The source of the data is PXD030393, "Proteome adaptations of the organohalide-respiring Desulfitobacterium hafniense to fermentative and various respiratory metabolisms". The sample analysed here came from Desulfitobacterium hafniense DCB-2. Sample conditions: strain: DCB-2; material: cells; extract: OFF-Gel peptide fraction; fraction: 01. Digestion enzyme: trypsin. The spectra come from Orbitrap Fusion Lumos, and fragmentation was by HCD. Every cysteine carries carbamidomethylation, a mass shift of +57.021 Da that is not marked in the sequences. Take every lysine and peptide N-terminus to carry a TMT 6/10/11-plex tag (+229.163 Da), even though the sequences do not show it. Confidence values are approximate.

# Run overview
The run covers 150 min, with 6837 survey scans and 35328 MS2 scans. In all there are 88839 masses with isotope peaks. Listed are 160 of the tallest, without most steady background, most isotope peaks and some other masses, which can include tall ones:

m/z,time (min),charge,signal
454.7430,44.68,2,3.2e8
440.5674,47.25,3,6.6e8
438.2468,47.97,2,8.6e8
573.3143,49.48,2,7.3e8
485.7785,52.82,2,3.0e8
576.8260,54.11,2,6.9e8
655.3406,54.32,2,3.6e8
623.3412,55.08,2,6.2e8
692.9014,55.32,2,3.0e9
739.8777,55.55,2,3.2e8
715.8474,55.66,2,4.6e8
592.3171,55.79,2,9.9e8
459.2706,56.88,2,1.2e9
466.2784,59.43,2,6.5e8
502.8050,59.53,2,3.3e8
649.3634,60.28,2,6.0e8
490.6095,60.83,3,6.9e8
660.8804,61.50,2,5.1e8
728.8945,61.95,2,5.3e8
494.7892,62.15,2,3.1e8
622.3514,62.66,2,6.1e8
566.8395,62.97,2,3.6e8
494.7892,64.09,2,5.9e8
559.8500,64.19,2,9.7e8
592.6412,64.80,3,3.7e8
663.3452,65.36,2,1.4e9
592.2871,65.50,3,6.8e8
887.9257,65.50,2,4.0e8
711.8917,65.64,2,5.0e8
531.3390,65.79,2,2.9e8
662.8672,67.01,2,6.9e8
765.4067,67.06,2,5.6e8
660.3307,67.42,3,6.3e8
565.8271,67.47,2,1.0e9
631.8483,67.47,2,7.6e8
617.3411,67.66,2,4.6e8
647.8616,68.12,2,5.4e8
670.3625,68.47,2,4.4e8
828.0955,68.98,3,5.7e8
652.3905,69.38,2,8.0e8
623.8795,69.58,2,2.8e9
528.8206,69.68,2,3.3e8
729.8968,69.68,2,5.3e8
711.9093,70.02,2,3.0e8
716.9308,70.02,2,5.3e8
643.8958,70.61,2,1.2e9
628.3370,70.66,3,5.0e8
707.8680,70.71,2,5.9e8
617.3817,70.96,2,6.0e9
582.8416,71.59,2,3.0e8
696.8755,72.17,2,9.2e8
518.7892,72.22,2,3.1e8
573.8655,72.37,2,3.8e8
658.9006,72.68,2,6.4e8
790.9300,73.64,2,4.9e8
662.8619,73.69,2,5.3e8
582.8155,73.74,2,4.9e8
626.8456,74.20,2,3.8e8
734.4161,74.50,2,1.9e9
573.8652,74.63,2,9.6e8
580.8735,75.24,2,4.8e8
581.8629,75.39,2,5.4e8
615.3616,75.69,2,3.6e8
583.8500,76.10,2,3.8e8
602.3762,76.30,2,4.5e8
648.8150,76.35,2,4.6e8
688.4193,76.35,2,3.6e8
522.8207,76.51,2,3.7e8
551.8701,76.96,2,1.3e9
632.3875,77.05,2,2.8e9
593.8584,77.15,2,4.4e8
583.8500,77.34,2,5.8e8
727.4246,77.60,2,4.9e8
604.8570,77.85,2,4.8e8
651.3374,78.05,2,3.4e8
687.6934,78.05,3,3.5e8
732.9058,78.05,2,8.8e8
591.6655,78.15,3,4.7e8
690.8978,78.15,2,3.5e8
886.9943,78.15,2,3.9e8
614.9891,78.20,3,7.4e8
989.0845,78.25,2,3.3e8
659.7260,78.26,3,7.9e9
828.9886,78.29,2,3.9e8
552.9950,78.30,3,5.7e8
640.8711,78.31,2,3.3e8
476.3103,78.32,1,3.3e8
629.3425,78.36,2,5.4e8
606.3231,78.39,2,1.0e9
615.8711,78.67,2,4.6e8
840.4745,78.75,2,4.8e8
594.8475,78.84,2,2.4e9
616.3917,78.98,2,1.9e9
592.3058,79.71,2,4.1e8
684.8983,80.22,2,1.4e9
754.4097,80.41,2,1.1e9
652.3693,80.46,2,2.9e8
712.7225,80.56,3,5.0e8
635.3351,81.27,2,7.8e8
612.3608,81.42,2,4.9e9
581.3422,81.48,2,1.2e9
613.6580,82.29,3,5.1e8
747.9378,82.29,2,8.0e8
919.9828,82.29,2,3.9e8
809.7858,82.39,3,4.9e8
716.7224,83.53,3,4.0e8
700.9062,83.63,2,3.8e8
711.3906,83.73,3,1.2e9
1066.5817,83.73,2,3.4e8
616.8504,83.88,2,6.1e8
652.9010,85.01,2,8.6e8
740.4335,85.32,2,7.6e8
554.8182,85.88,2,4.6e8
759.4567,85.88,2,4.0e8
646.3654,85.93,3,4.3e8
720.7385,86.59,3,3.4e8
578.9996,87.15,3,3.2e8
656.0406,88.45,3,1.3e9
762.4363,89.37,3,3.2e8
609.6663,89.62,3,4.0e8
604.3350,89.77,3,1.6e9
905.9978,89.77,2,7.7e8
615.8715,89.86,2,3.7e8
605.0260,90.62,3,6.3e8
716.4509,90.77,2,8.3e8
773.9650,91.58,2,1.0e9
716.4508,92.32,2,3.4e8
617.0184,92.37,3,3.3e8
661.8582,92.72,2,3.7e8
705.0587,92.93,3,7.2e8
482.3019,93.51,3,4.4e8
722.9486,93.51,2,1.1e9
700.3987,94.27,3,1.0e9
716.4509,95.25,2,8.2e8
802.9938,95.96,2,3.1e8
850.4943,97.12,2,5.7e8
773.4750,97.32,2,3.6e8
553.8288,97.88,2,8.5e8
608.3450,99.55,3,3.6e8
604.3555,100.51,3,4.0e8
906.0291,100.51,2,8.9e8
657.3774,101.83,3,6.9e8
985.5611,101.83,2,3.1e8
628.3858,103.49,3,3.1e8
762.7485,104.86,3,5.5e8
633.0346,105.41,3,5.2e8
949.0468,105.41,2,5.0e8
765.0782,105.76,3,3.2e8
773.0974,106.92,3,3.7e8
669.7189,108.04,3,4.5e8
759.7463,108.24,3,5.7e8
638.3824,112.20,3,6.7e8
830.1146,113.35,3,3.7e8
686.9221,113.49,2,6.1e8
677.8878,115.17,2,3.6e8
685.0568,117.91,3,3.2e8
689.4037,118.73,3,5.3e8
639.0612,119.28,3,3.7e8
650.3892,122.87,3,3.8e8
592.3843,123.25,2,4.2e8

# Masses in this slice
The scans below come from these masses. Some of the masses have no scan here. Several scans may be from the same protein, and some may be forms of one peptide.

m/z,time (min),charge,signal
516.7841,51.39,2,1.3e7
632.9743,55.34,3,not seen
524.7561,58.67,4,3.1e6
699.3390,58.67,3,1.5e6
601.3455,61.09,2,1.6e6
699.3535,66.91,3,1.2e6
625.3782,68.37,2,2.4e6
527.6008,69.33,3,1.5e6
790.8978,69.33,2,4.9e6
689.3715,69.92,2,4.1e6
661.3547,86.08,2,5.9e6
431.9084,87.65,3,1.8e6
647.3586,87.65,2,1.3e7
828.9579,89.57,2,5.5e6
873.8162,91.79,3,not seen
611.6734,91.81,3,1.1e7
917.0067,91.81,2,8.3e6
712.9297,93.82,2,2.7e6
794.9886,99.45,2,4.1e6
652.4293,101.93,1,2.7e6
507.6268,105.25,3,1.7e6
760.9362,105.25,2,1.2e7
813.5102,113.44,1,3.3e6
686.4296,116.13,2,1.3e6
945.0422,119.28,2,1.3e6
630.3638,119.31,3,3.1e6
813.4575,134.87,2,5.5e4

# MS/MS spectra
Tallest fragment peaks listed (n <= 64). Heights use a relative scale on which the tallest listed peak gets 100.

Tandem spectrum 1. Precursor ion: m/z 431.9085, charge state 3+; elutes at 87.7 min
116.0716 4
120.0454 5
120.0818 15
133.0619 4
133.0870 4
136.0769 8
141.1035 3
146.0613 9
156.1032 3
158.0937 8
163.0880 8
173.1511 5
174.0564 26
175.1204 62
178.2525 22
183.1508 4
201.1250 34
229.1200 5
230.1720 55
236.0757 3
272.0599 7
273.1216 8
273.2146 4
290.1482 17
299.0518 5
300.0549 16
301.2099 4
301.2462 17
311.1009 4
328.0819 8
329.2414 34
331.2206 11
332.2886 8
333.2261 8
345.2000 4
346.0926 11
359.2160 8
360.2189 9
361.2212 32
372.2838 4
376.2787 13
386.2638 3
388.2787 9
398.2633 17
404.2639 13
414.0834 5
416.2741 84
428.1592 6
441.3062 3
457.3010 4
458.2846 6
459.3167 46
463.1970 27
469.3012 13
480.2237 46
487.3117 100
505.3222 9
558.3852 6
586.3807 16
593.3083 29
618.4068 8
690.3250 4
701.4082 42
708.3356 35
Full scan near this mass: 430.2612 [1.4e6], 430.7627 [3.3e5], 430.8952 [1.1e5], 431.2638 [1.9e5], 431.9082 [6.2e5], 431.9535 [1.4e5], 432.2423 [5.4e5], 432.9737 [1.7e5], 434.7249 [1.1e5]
Fragment ions:
175.1204	y(1) +R
290.1482	y(2) +D
480.2237	y(3) +W(kyn)
593.3083	y(4) +I
708.3356	y(5) +D
329.2414	b(1) +V
416.2741	b(2) +S
487.3117	b(3) +A
586.3807	b(4) +V
701.4082	b(5) +D
158.0937	y(1)-NH3
273.1216	y(2)-NH3
463.1970	y(3)-NH3
690.3250	y(5)-H2O
398.2633	b(2)-H2O
469.3012	b(3)-H2O
301.2462	a(1)
388.2787	a(2)
459.3167	a(3)
558.3852	a(4)
201.1250	int. DI-CO
229.1200	int. DI
230.1720	intact tag
Putative IDs: {"VSAVDIW(kyn)DR": "90%"}

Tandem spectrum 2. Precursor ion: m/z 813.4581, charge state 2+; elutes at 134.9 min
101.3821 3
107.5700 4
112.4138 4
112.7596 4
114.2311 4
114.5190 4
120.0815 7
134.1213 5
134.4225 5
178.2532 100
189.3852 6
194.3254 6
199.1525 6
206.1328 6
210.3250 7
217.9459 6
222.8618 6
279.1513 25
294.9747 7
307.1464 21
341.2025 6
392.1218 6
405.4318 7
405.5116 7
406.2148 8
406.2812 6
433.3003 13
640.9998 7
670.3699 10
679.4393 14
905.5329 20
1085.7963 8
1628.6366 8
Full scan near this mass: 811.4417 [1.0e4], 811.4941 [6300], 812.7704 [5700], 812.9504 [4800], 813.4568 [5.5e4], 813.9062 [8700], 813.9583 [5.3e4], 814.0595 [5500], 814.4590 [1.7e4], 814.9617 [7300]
Fragment ions: none
Putative IDs: no confident match

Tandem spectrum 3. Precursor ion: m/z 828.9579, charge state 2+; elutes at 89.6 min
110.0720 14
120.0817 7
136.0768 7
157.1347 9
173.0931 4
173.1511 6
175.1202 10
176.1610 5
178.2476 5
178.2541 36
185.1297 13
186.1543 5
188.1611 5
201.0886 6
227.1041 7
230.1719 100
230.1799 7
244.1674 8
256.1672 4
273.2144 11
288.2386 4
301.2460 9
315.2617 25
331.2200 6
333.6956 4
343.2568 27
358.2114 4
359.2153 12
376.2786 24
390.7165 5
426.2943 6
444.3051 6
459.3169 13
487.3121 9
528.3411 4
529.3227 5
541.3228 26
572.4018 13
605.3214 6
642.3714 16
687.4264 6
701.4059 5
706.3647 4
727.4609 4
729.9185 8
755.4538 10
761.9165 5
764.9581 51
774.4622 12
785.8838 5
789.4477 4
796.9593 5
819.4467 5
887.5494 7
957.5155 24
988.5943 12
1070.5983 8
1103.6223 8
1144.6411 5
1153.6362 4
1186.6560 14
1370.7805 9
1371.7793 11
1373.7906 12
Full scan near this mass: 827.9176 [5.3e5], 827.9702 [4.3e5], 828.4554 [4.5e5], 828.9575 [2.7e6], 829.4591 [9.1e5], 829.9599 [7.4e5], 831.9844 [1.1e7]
Fragment ions:
376.2786	y(1) +K
343.2568	b(1) +L
605.3214	b(3) +M(ox)D
706.3647	b(4) +T
819.4467	b(5) +I
459.3169	y(2)-CH4SO
572.4018	y(3)-CH4SO
687.4264	y(4)-CH4SO
774.4622	y(5)-CH4SO
887.5494	y(6)-CH4SO
988.5943	y(7)-CH4SO
1103.6223	y(8)-CH4SO
426.2943	b(2)-CH4SO
541.3228	b(3)-CH4SO
642.3714	b(4)-CH4SO
755.4538	b(5)-CH4SO
957.5155	b(7)-CH4SO
1070.5983	b(8)-CH4SO
315.2617	a(1)
796.9593	precursor-CH4SO++
230.1719	intact tag
Putative IDs: {"LM(ox)DTISDLM(ox)K": "55%"}

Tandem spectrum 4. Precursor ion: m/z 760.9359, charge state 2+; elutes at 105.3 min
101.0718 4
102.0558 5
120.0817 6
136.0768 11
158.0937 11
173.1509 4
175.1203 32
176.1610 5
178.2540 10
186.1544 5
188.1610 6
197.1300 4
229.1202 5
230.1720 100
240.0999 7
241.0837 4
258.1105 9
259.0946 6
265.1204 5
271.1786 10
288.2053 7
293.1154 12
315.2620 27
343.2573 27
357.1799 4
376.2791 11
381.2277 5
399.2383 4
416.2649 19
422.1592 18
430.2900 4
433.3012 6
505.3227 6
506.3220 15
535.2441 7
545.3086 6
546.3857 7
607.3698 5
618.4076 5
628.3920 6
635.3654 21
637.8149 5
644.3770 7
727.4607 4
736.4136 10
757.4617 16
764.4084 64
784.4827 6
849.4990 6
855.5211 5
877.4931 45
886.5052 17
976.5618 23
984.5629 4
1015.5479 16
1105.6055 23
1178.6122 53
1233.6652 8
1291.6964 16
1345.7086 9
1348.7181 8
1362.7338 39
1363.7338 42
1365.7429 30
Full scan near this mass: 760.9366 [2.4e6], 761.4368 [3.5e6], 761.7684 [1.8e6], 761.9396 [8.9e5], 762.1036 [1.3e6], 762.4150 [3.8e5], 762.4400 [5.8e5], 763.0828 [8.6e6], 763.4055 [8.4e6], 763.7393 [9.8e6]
Fragment ions:
175.1203	y(1) +R
288.2053	y(2) +I
416.2649	y(3) +Q
545.3086	y(4) +E
644.3770	y(5) +V
757.4617	y(6) +I
886.5052	y(7) +E
1015.5479	y(8) +E
1178.6122	y(9) +Y
343.2573	b(1) +I
506.3220	b(2) +Y
635.3654	b(3) +E
764.4084	b(4) +E
877.4931	b(5) +I
976.5618	b(6) +V
1105.6055	b(7) +E
1233.6652	b(8) +Q
158.0937	y(1)-NH3
271.1786	y(2)-NH3
399.2383	y(3)-NH3
315.2620	a(1)
607.3698	a(3)
736.4136	a(4)
849.4990	a(5)
229.1202	int. VE
240.0999	int. EQ-H2O
241.0837	int. EE-H2O
258.1105	int. EQ
259.0946	int. EE
265.1204	int. YE-CO
293.1154	int. YE
357.1799	int. VEQ
422.1592	int. YEE
535.2441	int. YEEI
101.0718	imm(Q)
102.0558	imm(E)
136.0768	imm(Y)
230.1720	intact tag
Putative IDs: {"IYEEIVEQIR": "99%"}

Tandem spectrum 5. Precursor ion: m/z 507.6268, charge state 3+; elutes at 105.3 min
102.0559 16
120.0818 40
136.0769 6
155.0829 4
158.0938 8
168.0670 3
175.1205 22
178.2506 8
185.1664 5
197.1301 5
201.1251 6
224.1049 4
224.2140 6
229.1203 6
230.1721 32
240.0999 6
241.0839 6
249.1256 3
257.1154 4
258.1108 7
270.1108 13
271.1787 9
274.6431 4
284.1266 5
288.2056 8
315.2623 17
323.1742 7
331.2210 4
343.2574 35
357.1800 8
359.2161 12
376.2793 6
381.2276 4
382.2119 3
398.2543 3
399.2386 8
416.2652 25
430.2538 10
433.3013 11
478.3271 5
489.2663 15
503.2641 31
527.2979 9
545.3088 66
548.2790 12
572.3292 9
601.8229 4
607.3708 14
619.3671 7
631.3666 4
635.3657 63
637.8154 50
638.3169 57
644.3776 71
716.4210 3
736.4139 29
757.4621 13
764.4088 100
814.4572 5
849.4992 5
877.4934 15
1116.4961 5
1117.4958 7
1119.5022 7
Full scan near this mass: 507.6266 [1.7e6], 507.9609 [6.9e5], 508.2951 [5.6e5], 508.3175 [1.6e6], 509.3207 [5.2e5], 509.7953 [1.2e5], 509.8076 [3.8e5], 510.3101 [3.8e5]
The same neutral mass as scan 4, in a different charge state and at about the same time. The peaks in common include that scan's b(4), b(5), y(1), y(2), y(3), y(4), y(5) and y(6).
Fragment ions:
175.1205	y(1) +R
288.2056	y(2) +I
416.2652	y(3) +Q
545.3088	y(4) +E
644.3776	y(5) +V
757.4621	y(6) +I
343.2574	b(1) +I
635.3657	b(3) +YE
764.4088	b(4) +E
877.4934	b(5) +I
158.0938	y(1)-NH3
271.1787	y(2)-NH3
398.2543	y(3)-H2O
399.2386	y(3)-NH3
527.2979	y(4)-H2O
315.2623	a(1)
478.3271	a(2)
607.3708	a(3)
736.4139	a(4)
849.4992	a(5)
201.1251	int. VE-CO
229.1203	int. VE
240.0999	int. EQ-H2O
258.1108	int. EQ
357.1800	int. VEQ
102.0559	imm(E)
136.0769	imm(Y)
230.1721	intact tag
Putative IDs: {"IYEEIVEQIR": "99%"}

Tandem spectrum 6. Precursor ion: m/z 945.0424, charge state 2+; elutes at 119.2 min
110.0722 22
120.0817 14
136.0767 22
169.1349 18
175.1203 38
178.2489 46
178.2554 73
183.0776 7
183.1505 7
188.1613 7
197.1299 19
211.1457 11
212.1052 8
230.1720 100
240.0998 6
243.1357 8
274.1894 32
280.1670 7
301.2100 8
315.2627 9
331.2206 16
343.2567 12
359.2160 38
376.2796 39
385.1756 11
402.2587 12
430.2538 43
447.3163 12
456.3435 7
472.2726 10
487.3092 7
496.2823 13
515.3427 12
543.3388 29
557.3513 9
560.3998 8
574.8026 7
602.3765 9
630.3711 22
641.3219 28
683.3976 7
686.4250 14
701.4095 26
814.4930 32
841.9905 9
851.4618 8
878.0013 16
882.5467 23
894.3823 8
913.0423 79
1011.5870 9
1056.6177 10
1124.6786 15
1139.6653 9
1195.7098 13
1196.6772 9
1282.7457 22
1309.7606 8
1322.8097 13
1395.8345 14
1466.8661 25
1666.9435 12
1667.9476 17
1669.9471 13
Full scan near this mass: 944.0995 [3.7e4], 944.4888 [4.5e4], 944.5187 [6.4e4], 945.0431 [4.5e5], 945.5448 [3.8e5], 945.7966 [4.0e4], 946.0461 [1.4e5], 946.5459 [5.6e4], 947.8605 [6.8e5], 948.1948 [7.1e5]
Fragment ions:
175.1203	y(1) +R
274.1894	y(2) +V
686.4250	y(6)
359.2160	b(1) +E
430.2538	b(2) +A
543.3388	b(3) +L
630.3711	b(4) +S
701.4095	b(5) +A
814.4930	b(6) +L
1056.6177	b(8) +EL
882.5467	y(8)-CH4SO
1011.5870	y(9)-CH4SO
1124.6786	y(10)-CH4SO
1195.7098	y(11)-CH4SO
1282.7457	y(12)-CH4SO
1395.8345	y(13)-CH4SO
1466.8661	y(14)-CH4SO
683.3976	b(5)-H2O
1139.6653	b(9)-CH4SO
1196.6772	b(10)-CH4SO
1309.7606	b(11)-CH4SO
331.2206	a(1)
402.2587	a(2)
515.3427	a(3)
602.3765	a(4)
913.0423	precursor-CH4SO++
230.1720	intact tag
Putative IDs: {"EALSALELM(ox)GLLEVR": "99%"}

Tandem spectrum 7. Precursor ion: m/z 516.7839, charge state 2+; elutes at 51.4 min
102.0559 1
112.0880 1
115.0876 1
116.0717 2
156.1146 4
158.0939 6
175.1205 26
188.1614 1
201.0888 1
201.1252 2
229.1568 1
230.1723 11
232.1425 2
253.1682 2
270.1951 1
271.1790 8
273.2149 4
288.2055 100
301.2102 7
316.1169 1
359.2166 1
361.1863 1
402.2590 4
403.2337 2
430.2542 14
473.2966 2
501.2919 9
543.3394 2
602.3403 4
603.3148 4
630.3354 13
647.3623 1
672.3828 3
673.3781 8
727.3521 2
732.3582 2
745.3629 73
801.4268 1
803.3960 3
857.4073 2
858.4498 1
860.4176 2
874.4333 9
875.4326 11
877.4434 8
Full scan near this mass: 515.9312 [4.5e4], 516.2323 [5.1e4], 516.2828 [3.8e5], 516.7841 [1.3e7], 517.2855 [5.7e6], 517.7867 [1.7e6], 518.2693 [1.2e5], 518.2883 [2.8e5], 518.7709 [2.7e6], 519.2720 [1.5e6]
Fragment ions:
175.1205	y(1) +R
288.2055	y(2) +I
403.2337	y(3) +D
603.3148	y(5) +AE
732.3582	y(6) +E
301.2102	b(1) +A
430.2542	b(2) +E
501.2919	b(3) +A
630.3354	b(4) +E
745.3629	b(5) +D
858.4498	b(6) +I
158.0939	y(1)-NH3
270.1951	y(2)-H2O
271.1790	y(2)-NH3
727.3521	b(5)-H2O
273.2149	a(1)
402.2590	a(2)
473.2966	a(3)
602.3403	a(4)
201.0888	int. EA
316.1169	int. AED
102.0559	imm(E)
112.0880	imm(R-NH3)
230.1723	intact tag
Putative IDs: {"AEAEDIR": "99%"}

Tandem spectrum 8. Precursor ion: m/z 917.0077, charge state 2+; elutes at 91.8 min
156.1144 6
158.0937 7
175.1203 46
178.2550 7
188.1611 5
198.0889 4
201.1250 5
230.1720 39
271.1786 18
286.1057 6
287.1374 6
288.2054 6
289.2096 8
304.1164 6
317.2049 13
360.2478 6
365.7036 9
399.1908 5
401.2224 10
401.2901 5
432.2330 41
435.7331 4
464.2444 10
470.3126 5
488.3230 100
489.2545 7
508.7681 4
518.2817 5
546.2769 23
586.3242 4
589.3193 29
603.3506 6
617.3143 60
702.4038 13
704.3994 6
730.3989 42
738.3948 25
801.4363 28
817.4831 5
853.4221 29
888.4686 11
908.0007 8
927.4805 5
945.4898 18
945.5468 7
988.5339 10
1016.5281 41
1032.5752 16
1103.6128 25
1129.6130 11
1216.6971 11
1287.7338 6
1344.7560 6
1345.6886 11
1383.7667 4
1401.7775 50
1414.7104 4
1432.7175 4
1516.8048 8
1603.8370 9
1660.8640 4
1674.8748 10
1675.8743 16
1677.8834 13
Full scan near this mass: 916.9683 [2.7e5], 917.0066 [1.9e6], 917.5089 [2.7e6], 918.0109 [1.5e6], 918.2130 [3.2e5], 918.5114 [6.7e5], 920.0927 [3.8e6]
Fragment ions:
175.1203	y(1) +R
288.2054	y(2) +I
401.2901	y(3) +L
488.3230	y(4) +S
603.3506	y(5) +D
704.3994	y(6) +T
817.4831	y(7) +I
945.5468	y(9) +GA
1032.5752	y(10) +S
1103.6128	y(11) +A
1216.6971	y(12) +I
1287.7338	y(13) +A
1344.7560	y(14) +G
1401.7775	y(15) +G
1516.8048	y(16) +D
317.2049	b(1) +S
432.2330	b(2) +D
489.2545	b(3) +G
546.2769	b(4) +G
617.3143	b(5) +A
730.3989	b(6) +I
801.4363	b(7) +A
888.4686	b(8) +S
945.4898	b(9) +G
1016.5281	b(10) +A
1129.6130	b(11) +I
1345.6886	b(13) +TD
1432.7175	b(14) +S
158.0937	y(1)-NH3
271.1786	y(2)-NH3
470.3126	y(4)-H2O
586.3242	y(5)-NH3
1383.7667	y(15)-H2O
927.4805	b(9)-H2O
1414.7104	b(14)-H2O
289.2096	a(1)
518.2817	a(4)
589.3193	a(5)
702.4038	a(6)
988.5339	a(10)
908.0007	precursor-H2O++
201.1250	int. SL
286.1057	int. TDS-H2O
287.1374	int. ASGA
304.1164	int. TDS
230.1720	intact tag
Putative IDs: {"SDGGAIASGAITDSLIR": "99%"}

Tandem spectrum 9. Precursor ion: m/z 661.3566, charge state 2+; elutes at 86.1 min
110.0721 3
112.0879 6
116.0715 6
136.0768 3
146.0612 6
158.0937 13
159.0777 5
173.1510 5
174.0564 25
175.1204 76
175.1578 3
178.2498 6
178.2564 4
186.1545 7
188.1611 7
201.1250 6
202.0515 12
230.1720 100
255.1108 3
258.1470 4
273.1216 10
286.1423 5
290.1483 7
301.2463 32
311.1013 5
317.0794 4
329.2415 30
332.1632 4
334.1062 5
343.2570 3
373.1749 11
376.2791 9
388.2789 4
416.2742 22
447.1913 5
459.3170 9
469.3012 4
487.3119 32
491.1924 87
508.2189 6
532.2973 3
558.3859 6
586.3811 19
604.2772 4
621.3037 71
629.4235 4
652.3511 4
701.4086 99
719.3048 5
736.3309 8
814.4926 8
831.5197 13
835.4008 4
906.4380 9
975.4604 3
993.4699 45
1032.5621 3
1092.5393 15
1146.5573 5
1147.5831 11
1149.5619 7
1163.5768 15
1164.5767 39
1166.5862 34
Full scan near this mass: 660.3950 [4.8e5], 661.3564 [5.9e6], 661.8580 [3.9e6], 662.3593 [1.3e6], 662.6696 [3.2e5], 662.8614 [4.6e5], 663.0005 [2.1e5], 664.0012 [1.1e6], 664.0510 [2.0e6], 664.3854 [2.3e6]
Compared with scan 1, the neutral mass is about 27.99 Da heavier. Recurring here: scan 1's b(1), b(2), b(3), b(4), b(5), y(1) and y(2). Moved by the same mass: scan 1's y(3) to 508.2189, y(4) to 621.3037, y(5) to 736.3309.
Fragment ions:
175.1204	y(1) +R
290.1483	y(2) +D
508.2189	y(3) +W(diox)
621.3037	y(4) +I
736.3309	y(5) +D
835.4008	y(6) +V
906.4380	y(7) +A
993.4699	y(8) +S
329.2415	b(1) +V
416.2742	b(2) +S
487.3119	b(3) +A
586.3811	b(4) +V
701.4086	b(5) +D
814.4926	b(6) +I
1032.5621	b(7) +W(diox)
1147.5831	b(8) +D
158.0937	y(1)-NH3
273.1216	y(2)-NH3
491.1924	y(3)-NH3
604.2772	y(4)-NH3
719.3048	y(5)-NH3
975.4604	y(8)-H2O
469.3012	b(3)-H2O
301.2463	a(1)
388.2789	a(2)
459.3170	a(3)
558.3859	a(4)
652.3511	precursor-H2O++
159.0777	int. SA
258.1470	int. SAV
286.1423	int. AVD
332.1632	int. IW(diox)
334.1062	int. W(diox)D
373.1749	int. SAVD
447.1913	int. DIW(diox)
112.0879	imm(R-NH3)
230.1720	intact tag
Putative IDs: {"VSAVDIW(diox)DR": "90%"}

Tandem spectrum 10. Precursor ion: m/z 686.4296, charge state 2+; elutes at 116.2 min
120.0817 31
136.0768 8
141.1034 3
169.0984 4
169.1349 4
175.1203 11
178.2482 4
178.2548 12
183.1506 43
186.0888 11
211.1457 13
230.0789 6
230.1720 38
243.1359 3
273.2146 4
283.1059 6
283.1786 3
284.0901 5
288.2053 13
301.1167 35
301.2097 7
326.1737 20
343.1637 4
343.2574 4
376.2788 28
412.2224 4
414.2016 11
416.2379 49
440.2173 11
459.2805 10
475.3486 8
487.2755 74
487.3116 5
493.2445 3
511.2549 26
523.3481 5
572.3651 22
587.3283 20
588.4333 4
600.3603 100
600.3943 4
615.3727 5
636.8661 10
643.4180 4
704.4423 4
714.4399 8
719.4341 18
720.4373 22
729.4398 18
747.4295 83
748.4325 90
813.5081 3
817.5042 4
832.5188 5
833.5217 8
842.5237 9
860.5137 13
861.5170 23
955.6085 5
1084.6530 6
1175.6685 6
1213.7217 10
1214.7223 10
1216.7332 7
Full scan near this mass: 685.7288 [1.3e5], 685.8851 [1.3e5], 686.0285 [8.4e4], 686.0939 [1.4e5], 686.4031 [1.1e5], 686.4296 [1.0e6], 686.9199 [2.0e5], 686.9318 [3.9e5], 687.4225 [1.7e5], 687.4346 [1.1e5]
Fragment ions:
175.1203	y(1) +R
288.2053	y(2) +I
643.4180	y(5) +LLE
487.3116	b(3) +GTV
600.3943	b(4) +L
729.4398	b(5) +E
842.5237	b(6) +L
955.6085	b(7) +L
1084.6530	b(8) +E
230.1720	intact tag
Putative IDs: {"GTVLELLEIR": "90%"}

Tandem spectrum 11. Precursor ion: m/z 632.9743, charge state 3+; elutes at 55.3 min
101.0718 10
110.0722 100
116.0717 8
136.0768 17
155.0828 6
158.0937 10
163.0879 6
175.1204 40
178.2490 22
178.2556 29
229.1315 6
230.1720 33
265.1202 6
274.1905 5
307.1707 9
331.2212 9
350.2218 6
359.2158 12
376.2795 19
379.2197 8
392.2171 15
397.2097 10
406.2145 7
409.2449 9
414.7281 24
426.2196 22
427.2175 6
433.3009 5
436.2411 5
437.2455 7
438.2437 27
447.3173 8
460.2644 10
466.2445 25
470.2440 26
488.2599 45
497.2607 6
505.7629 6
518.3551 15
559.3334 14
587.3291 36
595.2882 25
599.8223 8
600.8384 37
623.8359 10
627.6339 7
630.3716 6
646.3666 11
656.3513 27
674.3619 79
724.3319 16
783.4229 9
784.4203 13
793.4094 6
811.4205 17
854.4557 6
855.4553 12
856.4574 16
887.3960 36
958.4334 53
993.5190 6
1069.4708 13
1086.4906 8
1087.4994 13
Fragment ions:
175.1204	y(1) +R
466.2445	y(4) +GYA
595.2882	y(5) +E
724.3319	y(6) +E
887.3960	y(7) +Y
958.4334	y(8) +A
1086.4906	y(9) +Q
359.2158	b(1) +E
488.2599	b(2) +E
587.3291	b(3) +V
674.3619	b(4) +S
811.4205	b(5) +H
406.2145	b(5)++
470.2440	b(6)++ +Q
505.7629	b(7)++ +A
158.0937	y(1)-NH3
229.1315	y(2)-NH3
1069.4708	y(9)-NH3
656.3513	b(4)-H2O
793.4094	b(5)-H2O
397.2097	b(5)-H2O++
331.2212	a(1)
460.2644	a(2)
559.3334	a(3)
646.3666	a(4)
783.4229	a(5)
101.0718	imm(Q)
110.0722	imm(H)
136.0768	imm(Y)
230.1720	intact tag
Putative IDs: {"EEVSHQAYEEGYAR": "99%"}

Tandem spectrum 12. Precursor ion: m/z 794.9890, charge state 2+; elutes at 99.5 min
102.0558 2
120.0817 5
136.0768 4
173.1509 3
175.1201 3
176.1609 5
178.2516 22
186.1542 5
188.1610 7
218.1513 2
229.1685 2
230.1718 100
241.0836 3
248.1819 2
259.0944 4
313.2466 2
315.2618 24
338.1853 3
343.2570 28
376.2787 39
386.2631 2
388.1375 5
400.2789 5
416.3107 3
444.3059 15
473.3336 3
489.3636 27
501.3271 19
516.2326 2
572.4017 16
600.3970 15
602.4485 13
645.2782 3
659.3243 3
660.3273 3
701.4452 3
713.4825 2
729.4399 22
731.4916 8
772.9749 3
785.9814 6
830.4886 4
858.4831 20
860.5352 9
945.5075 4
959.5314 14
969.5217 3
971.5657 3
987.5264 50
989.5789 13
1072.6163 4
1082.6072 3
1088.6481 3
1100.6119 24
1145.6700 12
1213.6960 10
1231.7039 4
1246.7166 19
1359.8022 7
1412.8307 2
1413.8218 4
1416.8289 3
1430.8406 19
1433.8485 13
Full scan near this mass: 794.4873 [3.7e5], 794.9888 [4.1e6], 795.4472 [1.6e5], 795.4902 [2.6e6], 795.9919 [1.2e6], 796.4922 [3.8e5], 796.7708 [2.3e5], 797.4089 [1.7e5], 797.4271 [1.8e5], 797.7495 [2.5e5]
Fragment ions:
376.2787	y(1) +K
489.3636	y(2) +L
602.4485	y(3) +I
731.4916	y(4) +E
860.5352	y(5) +E
989.5789	y(6) +E
1088.6481	y(7) +V
1145.6700	y(8) +G
1246.7166	y(9) +T
343.2570	b(1) +L
444.3059	b(2) +T
501.3271	b(3) +G
600.3970	b(4) +V
729.4399	b(5) +E
858.4831	b(6) +E
987.5264	b(7) +E
1100.6119	b(8) +I
1213.6960	b(9) +L
713.4825	y(4)-H2O
971.5657	y(6)-H2O
969.5217	b(7)-H2O
1082.6072	b(8)-H2O
315.2618	a(1)
416.3107	a(2)
473.3336	a(3)
572.4017	a(4)
701.4452	a(5)
830.4886	a(6)
959.5314	a(7)
1072.6163	a(8)
785.9814	precursor-H2O++
241.0836	int. EE-H2O
259.0944	int. EE
388.1375	int. EEE
102.0558	imm(E)
230.1718	intact tag
Putative IDs: {"LTGVEEEILK": "99%"}

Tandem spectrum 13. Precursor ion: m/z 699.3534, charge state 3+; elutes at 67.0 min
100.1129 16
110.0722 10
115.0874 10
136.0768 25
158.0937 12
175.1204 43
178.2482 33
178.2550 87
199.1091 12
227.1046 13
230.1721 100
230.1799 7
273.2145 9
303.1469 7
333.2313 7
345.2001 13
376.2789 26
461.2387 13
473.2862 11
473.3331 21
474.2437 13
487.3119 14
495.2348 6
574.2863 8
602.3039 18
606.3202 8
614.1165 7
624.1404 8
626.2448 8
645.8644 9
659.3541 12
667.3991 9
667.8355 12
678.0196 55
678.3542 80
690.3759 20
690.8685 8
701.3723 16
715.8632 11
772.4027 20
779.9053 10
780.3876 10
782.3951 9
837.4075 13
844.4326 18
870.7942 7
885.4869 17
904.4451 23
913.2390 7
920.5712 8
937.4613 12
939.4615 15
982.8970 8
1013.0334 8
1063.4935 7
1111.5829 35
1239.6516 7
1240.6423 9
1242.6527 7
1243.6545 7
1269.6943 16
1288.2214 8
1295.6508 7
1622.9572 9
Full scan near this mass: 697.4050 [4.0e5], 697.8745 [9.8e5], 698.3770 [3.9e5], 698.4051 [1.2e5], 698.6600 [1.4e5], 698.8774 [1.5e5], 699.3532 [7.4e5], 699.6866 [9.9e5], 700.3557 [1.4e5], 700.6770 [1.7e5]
Fragment ions:
175.1204	y(1) +R
473.2862	y(4) +NLA
345.2001	b(1) +D
474.2437	b(2) +E
602.3039	b(3) +Q
461.2387	b(5)++ +YR
574.2863	b(7)++ +PE
158.0937	y(1)-NH3
772.4027	y(7)-CH4SO
885.4869	y(8)-CH4SO
1111.5829	y(10)-CH4SO
904.4451	b(5)-NH3
1242.6527	b(8)-H2O
678.0196	precursor-CH4SO+++
136.0768	imm(Y)
230.1721	intact tag
678.3542	precursor-CH4SO+++ isotope
1243.6545	b(8)-H2O isotope
Putative IDs: {"DEQYRPEISM(ox)ENLAR": "99%"}

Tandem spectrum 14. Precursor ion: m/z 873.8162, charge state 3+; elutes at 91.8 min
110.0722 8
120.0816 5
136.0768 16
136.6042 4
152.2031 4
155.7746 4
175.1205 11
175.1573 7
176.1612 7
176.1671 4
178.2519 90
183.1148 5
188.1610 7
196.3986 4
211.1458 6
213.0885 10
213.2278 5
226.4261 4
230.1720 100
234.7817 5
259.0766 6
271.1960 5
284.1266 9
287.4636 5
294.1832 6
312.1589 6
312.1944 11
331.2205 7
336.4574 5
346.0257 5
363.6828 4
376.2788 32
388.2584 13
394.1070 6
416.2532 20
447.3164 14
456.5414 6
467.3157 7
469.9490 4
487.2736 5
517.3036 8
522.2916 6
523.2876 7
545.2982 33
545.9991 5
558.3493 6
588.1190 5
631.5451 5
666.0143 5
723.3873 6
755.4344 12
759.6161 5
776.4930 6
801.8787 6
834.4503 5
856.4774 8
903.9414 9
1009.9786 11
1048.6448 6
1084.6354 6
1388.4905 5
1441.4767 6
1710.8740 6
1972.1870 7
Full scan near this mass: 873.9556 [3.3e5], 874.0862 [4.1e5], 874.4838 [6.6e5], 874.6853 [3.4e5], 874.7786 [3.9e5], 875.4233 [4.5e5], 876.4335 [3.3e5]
Fragment ions:
376.2788	y(1) +K
447.3164	y(2) +A
467.3157	y(4)++ +EK
1048.6448	y(5) +D
416.2532	b(1) +W
545.2982	b(2) +E
755.4344	b(4) +PL
856.4774	b(5) +T
388.2584	a(1)
517.3036	a(2)
294.1832	int. PLT-H2O
312.1944	int. PLT
558.3493	int. EKA
230.1720	intact tag
Putative IDs: {"WEPLTVTADEAEDEKAK": "95%"}

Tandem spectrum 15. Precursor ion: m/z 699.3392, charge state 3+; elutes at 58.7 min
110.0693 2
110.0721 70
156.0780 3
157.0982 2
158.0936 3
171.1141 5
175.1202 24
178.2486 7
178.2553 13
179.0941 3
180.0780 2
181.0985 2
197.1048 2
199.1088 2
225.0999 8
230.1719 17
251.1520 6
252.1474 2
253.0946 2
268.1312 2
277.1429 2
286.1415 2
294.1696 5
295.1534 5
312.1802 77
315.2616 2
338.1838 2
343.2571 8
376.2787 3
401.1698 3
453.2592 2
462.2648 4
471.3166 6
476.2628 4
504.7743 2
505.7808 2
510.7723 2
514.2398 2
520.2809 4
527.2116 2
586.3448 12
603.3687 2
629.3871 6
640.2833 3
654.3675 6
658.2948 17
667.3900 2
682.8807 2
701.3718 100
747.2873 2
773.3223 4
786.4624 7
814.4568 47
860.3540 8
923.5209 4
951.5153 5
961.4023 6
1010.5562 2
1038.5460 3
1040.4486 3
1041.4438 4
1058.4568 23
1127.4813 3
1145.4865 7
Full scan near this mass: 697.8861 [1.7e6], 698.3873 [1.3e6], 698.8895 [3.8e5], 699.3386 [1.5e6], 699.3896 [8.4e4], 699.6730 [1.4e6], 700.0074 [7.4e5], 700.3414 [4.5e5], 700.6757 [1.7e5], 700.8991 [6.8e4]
Fragment ions:
175.1202	y(1) +R
312.1802	y(2) +H
514.2398	y(4) +SD
658.2948	y(6) +GS
773.3223	y(7) +D
860.3540	y(8) +S
961.4023	y(9) +T
1058.4568	y(10) +P
1145.4865	y(11) +S
343.2571	b(1) +L
471.3166	b(2) +Q
586.3448	b(3) +D
701.3718	b(4) +D
814.4568	b(5) +L
951.5153	b(6) +H
476.2628	b(6)++
1038.5460	b(7) +S
158.0936	y(1)-NH3
294.1696	y(2)-H2O
295.1534	y(2)-NH3
640.2833	y(6)-H2O
1040.4486	y(10)-H2O
1127.4813	y(11)-H2O
510.7723	b(7)-H2O++
315.2616	a(1)
786.4624	a(5)
923.5209	a(6)
1010.5562	a(7)
171.1141	int. PT-CO
181.0985	int. PT-H2O
197.1048	int. HS-CO
199.1088	int. PT
225.0999	int. HS
251.1520	int. LH
253.0946	int. DH
268.1312	int. SPT-H2O
286.1415	int. SPT
338.1838	int. LHS
401.1698	int. PTSD
110.0721	imm(H)
230.1719	intact tag
Putative IDs: {"LQDDLHSPTSDGSSDHR": "99%"}

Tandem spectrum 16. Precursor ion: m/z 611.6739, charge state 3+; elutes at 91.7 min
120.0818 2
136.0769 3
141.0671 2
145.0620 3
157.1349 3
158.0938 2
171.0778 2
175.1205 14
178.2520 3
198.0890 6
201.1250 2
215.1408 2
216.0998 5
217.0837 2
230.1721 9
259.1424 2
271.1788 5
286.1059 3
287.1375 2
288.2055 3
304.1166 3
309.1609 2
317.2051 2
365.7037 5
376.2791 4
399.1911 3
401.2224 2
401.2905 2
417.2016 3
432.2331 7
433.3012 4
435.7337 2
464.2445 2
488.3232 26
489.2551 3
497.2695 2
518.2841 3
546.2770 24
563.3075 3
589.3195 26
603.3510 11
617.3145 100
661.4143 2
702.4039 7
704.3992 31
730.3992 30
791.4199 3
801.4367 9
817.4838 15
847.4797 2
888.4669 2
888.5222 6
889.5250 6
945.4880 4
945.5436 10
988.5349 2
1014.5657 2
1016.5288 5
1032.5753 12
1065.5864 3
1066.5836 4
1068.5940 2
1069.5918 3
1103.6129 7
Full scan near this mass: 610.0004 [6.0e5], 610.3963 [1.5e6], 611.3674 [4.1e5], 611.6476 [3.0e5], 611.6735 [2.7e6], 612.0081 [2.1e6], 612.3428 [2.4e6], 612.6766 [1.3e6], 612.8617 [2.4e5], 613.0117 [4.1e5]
Same neutral mass as scan 8, in a different charge state and at about the same time. The peaks in common include that scan's y(3), y(4), y(5), y(6), y(7), y(9), y(10) and y(11).
Fragment ions:
175.1205	y(1) +R
288.2055	y(2) +I
401.2905	y(3) +L
488.3232	y(4) +S
603.3510	y(5) +D
704.3992	y(6) +T
817.4838	y(7) +I
888.5222	y(8) +A
945.5436	y(9) +G
1032.5753	y(10) +S
1103.6129	y(11) +A
317.2051	b(1) +S
432.2331	b(2) +D
489.2551	b(3) +G
546.2770	b(4) +G
617.3145	b(5) +A
730.3992	b(6) +I
801.4367	b(7) +A
888.4669	b(8) +S
945.4880	b(9) +G
1016.5288	b(10) +A
158.0938	y(1)-NH3
271.1788	y(2)-NH3
1014.5657	y(10)-H2O
518.2841	a(4)
589.3195	a(5)
702.4039	a(6)
988.5349	a(10)
145.0620	int. SG
198.0890	int. ASG-H2O
201.1250	int. SL
215.1408	int. IT
216.0998	int. ASG
217.0837	int. TD
286.1059	int. TDS-H2O
287.1375	int. ASGA
304.1166	int. TDS
417.2016	int. ITDS
230.1721	intact tag
Putative IDs: {"SDGGAIASGAITDSLIR": "99%"}

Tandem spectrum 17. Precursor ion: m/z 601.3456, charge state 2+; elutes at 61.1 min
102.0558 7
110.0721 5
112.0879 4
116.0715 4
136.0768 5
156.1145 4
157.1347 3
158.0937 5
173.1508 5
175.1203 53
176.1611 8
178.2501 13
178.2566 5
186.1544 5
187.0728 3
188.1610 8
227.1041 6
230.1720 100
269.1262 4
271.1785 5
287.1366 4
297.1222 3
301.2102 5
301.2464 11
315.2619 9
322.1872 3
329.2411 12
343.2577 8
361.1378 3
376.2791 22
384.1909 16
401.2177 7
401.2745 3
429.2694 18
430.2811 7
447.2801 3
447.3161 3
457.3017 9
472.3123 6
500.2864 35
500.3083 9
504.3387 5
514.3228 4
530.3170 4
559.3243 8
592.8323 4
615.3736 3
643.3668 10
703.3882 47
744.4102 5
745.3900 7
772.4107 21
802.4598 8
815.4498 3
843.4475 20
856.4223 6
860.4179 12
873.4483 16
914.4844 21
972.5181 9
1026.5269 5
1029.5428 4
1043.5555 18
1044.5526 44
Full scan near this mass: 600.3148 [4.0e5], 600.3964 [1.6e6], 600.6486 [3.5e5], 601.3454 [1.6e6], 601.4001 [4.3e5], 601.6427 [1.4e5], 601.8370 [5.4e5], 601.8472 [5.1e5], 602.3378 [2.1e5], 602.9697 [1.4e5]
Fragment ions:
175.1203	y(1) +R
430.2811	y(4) +AAL
559.3243	y(5) +E
745.3900	y(7) +GE
873.4483	y(8) +Q
329.2411	b(1) +V
457.3017	b(2) +Q
514.3228	b(3) +G
643.3668	b(4) +E
772.4107	b(5) +E
843.4475	b(6) +A
914.4844	b(7) +A
158.0937	y(1)-NH3
271.1785	y(2)-NH3
856.4223	y(8)-NH3
301.2464	a(1)
615.3736	a(4)
744.4102	a(5)
815.4498	a(6)
592.8323	precursor-NH3++
102.0558	imm(E)
112.0879	imm(R-NH3)
230.1720	intact tag
Putative IDs: {"VQGEEAALR": "99%"}

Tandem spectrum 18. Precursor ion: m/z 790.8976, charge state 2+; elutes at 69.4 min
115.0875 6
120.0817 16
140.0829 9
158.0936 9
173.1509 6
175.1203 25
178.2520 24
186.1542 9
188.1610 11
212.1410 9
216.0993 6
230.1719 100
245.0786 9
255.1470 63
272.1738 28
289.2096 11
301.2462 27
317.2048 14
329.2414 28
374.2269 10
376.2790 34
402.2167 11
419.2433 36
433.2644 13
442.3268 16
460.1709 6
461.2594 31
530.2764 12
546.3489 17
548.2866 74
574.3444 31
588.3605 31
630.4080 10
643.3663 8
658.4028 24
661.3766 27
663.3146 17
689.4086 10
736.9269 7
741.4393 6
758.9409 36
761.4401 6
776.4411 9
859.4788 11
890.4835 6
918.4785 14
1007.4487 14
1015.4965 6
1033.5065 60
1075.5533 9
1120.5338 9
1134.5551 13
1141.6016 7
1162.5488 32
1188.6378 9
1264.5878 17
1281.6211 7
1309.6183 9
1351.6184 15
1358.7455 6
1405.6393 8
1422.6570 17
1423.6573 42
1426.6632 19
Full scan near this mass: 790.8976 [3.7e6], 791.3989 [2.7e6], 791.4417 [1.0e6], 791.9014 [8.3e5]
Fragment ions:
175.1203	y(1) +R
272.1738	y(2) +P
419.2433	y(3) +F
548.2866	y(4) +E
663.3146	y(5) +D
1007.4487	y(8) +SQE
1120.5338	y(9) +L
1264.5878	y(11) +GS
317.2048	b(1) +S
374.2269	b(2) +G
461.2594	b(3) +S
574.3444	b(4) +L
661.3766	b(5) +S
918.4785	b(7) +QE
1033.5065	b(8) +D
1162.5488	b(9) +E
1309.6183	b(10) +F
158.0936	y(1)-NH3
255.1470	y(2)-NH3
402.2167	y(3)-NH3
530.2764	y(4)-H2O
643.3663	b(5)-H2O
1015.4965	b(8)-H2O
289.2096	a(1)
433.2644	a(3)
546.3489	a(4)
890.4835	a(7)
1134.5551	a(9)
1281.6211	a(10)
216.0993	int. SQ
245.0786	int. ED
460.1709	int. SQED
120.0817	imm(F)
230.1719	intact tag
Putative IDs: {"SGSLSQEDEFPR": "99%"}
Further peaks fit a co-eluting peptide: VITDM(ox)STPDK/2 at m/z 790.94, with y(1) 376.2790, b(2) 442.3268, y(3) 588.3605, b(4) 658.4028, y(4) 689.4086, y(5) 776.4411

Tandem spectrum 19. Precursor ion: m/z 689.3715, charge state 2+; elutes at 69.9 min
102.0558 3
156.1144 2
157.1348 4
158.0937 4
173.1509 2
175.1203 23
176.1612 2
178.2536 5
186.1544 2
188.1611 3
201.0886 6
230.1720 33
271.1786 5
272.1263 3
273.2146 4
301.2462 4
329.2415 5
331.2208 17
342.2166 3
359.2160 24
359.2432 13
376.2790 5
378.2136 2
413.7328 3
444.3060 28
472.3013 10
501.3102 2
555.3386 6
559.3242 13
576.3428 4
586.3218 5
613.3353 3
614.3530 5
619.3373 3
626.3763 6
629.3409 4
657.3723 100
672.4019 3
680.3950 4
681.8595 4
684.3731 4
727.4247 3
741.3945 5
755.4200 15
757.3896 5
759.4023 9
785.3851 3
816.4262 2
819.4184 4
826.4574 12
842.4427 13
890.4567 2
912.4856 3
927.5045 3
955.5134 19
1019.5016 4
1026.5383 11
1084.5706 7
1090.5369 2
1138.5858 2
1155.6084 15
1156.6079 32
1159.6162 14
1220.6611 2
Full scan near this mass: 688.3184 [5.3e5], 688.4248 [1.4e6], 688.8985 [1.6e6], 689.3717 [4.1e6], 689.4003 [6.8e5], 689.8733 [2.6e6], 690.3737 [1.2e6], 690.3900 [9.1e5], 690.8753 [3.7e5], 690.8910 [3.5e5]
Fragment ions:
175.1203	y(1) +R
359.2432	y(3) +AI
559.3242	y(5) +AE
759.4023	y(7) +AE
359.2160	b(1) +E
472.3013	b(2) +I
619.3373	b(3) +M(ox)
819.4184	b(5) +AE
890.4567	b(6) +A
1019.5016	b(7) +E
1090.5369	b(8) +A
158.0937	y(1)-NH3
271.1786	y(2)-NH3
342.2166	y(3)-NH3
741.3945	y(7)-H2O
842.4427	y(8)-CH4SO
555.3386	b(3)-CH4SO
626.3763	b(4)-CH4SO
755.4200	b(5)-CH4SO
826.4574	b(6)-CH4SO
1026.5383	b(8)-CH4SO
331.2208	a(1)
444.3060	a(2)
657.3723	precursor-CH4SO++
272.1263	int. AEA
102.0558	imm(E)
230.1720	intact tag
Putative IDs: {"EIM(ox)AEAEAIR": "99%"}

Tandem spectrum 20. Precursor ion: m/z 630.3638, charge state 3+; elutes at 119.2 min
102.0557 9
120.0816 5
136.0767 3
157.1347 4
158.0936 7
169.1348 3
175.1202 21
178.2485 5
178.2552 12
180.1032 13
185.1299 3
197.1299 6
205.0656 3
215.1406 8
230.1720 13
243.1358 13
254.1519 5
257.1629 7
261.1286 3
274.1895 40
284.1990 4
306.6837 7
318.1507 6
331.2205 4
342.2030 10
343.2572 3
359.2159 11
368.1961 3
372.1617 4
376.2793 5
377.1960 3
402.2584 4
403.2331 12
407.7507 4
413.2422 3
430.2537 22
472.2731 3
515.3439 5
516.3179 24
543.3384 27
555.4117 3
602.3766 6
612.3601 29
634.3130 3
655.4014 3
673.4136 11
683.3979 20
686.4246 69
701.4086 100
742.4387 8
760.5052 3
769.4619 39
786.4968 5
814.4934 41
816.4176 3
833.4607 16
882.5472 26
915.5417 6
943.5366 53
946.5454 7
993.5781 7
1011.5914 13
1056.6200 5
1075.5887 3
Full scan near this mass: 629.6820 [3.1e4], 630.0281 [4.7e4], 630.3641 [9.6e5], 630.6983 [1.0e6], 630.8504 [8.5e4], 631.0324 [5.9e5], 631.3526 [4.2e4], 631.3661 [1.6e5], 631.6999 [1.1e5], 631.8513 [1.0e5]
The same neutral mass as scan 6, at another charge and at about the same time. Recurring here: scan 6's b(2), b(3), b(5), b(6), b(8), y(1), y(2) and y(6).
Fragment ions:
175.1202	y(1) +R
274.1895	y(2) +V
403.2331	y(3) +E
516.3179	y(4) +L
686.4246	y(6) +GL
833.4607	y(7) +M(ox)
946.5454	y(8) +L
1075.5887	y(9) +E
359.2159	b(1) +E
430.2537	b(2) +A
543.3384	b(3) +L
701.4086	b(5) +SA
814.4934	b(6) +L
943.5366	b(7) +E
1056.6200	b(8) +L
158.0936	y(1)-NH3
257.1629	y(2)-NH3
769.4619	y(7)-CH4SO
882.5472	y(8)-CH4SO
1011.5914	y(9)-CH4SO
612.3601	b(4)-H2O
683.3979	b(5)-H2O
331.2205	a(1)
402.2584	a(2)
515.3439	a(3)
673.4136	a(5)
786.4968	a(6)
915.5417	a(7)
157.1347	int. AL-CO
185.1299	int. AL
205.0656	int. M(ox)G
215.1406	int. LE-CO
243.1358	int. LE
261.1286	int. LM(ox)
284.1990	int. GLL
318.1507	int. LM(ox)G
342.2030	int. LEV
413.2422	int. GLLE
102.0557	imm(E)
230.1720	intact tag
Putative IDs: {"EALSALELM(ox)GLLEVR": "99%"}

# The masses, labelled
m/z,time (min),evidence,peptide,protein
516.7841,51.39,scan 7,AEAEDIR,GntR domain protein (B8FPJ0)
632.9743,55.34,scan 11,EEVSHQAYEEGYAR,Flagellar assembly protein FliH (B8FTR4)
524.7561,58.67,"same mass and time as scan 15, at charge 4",LQDDLHSPTSDGSSDHR,GntR domain protein (B8FPJ0)
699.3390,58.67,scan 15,LQDDLHSPTSDGSSDHR,GntR domain protein (B8FPJ0)
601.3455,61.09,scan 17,VQGEEAALR,Flagellar assembly protein FliH (B8FTR4)
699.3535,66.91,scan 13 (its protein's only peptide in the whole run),DEQYRPEISM(ox)ENLAR,acetyl-CoA C-acetyltransferase (B8FV22) (rests on one peptide)
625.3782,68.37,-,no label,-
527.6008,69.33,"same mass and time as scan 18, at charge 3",SGSLSQEDEFPR,Flagellar assembly protein FliH (B8FTR4)
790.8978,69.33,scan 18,SGSLSQEDEFPR,Flagellar assembly protein FliH (B8FTR4)
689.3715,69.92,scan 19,EIM(ox)AEAEAIR,Flagellar assembly protein FliH (B8FTR4)
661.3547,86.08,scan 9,VSAVDIW(diox)DR,Uncharacterized protein (B8G0P6)
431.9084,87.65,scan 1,VSAVDIW(kyn)DR,Uncharacterized protein (B8G0P6)
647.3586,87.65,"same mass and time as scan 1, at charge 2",VSAVDIW(kyn)DR,Uncharacterized protein (B8G0P6)
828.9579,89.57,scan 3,LM(ox)DTISDLM(ox)K (uncertain),"GntR domain protein (B8FPJ0), if the peptide is right"
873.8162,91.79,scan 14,WEPLTVTADEAEDEKAK,Flagellar assembly protein FliH (B8FTR4)
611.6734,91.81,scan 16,SDGGAIASGAITDSLIR,Uncharacterized protein (B8G0P6)
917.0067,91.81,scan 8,SDGGAIASGAITDSLIR,Uncharacterized protein (B8G0P6)
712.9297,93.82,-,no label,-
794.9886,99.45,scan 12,LTGVEEEILK,GntR domain protein (B8FPJ0)
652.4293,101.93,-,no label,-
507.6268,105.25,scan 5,IYEEIVEQIR,GntR domain protein (B8FPJ0)
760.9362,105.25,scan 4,IYEEIVEQIR,GntR domain protein (B8FPJ0)
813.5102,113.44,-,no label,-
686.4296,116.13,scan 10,GTVLELLEIR,GntR domain protein (B8FPJ0)
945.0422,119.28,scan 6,EALSALELM(ox)GLLEVR,GntR domain protein (B8FPJ0)
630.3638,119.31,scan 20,EALSALELM(ox)GLLEVR,GntR domain protein (B8FPJ0)
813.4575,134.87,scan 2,no label,-

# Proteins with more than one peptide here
- Scans 1, 8, 9 and 16: 2 peptides of Uncharacterized protein (Dhaf_0247, B8G0P6). These scans cover residues 304-320 and 381-389 of its 489 residues.
- Scans 4, 5, 6, 7, 10, 12, 15 and 20: 6 peptides of GntR domain protein (Dhaf_3404, B8FPJ0). These scans cover residues 11-20, 53-67, 95-104, 119-125, 134-150 and 223-232 of its 245 residues. Scan 3 may belong here too.
- Scans 11, 14, 17, 18 and 19: 5 peptides of Flagellar assembly protein FliH (Dhaf_4148, B8FTR4). These scans cover residues 44-55, 62-88, 111-119 and 122-135 of its 289 residues.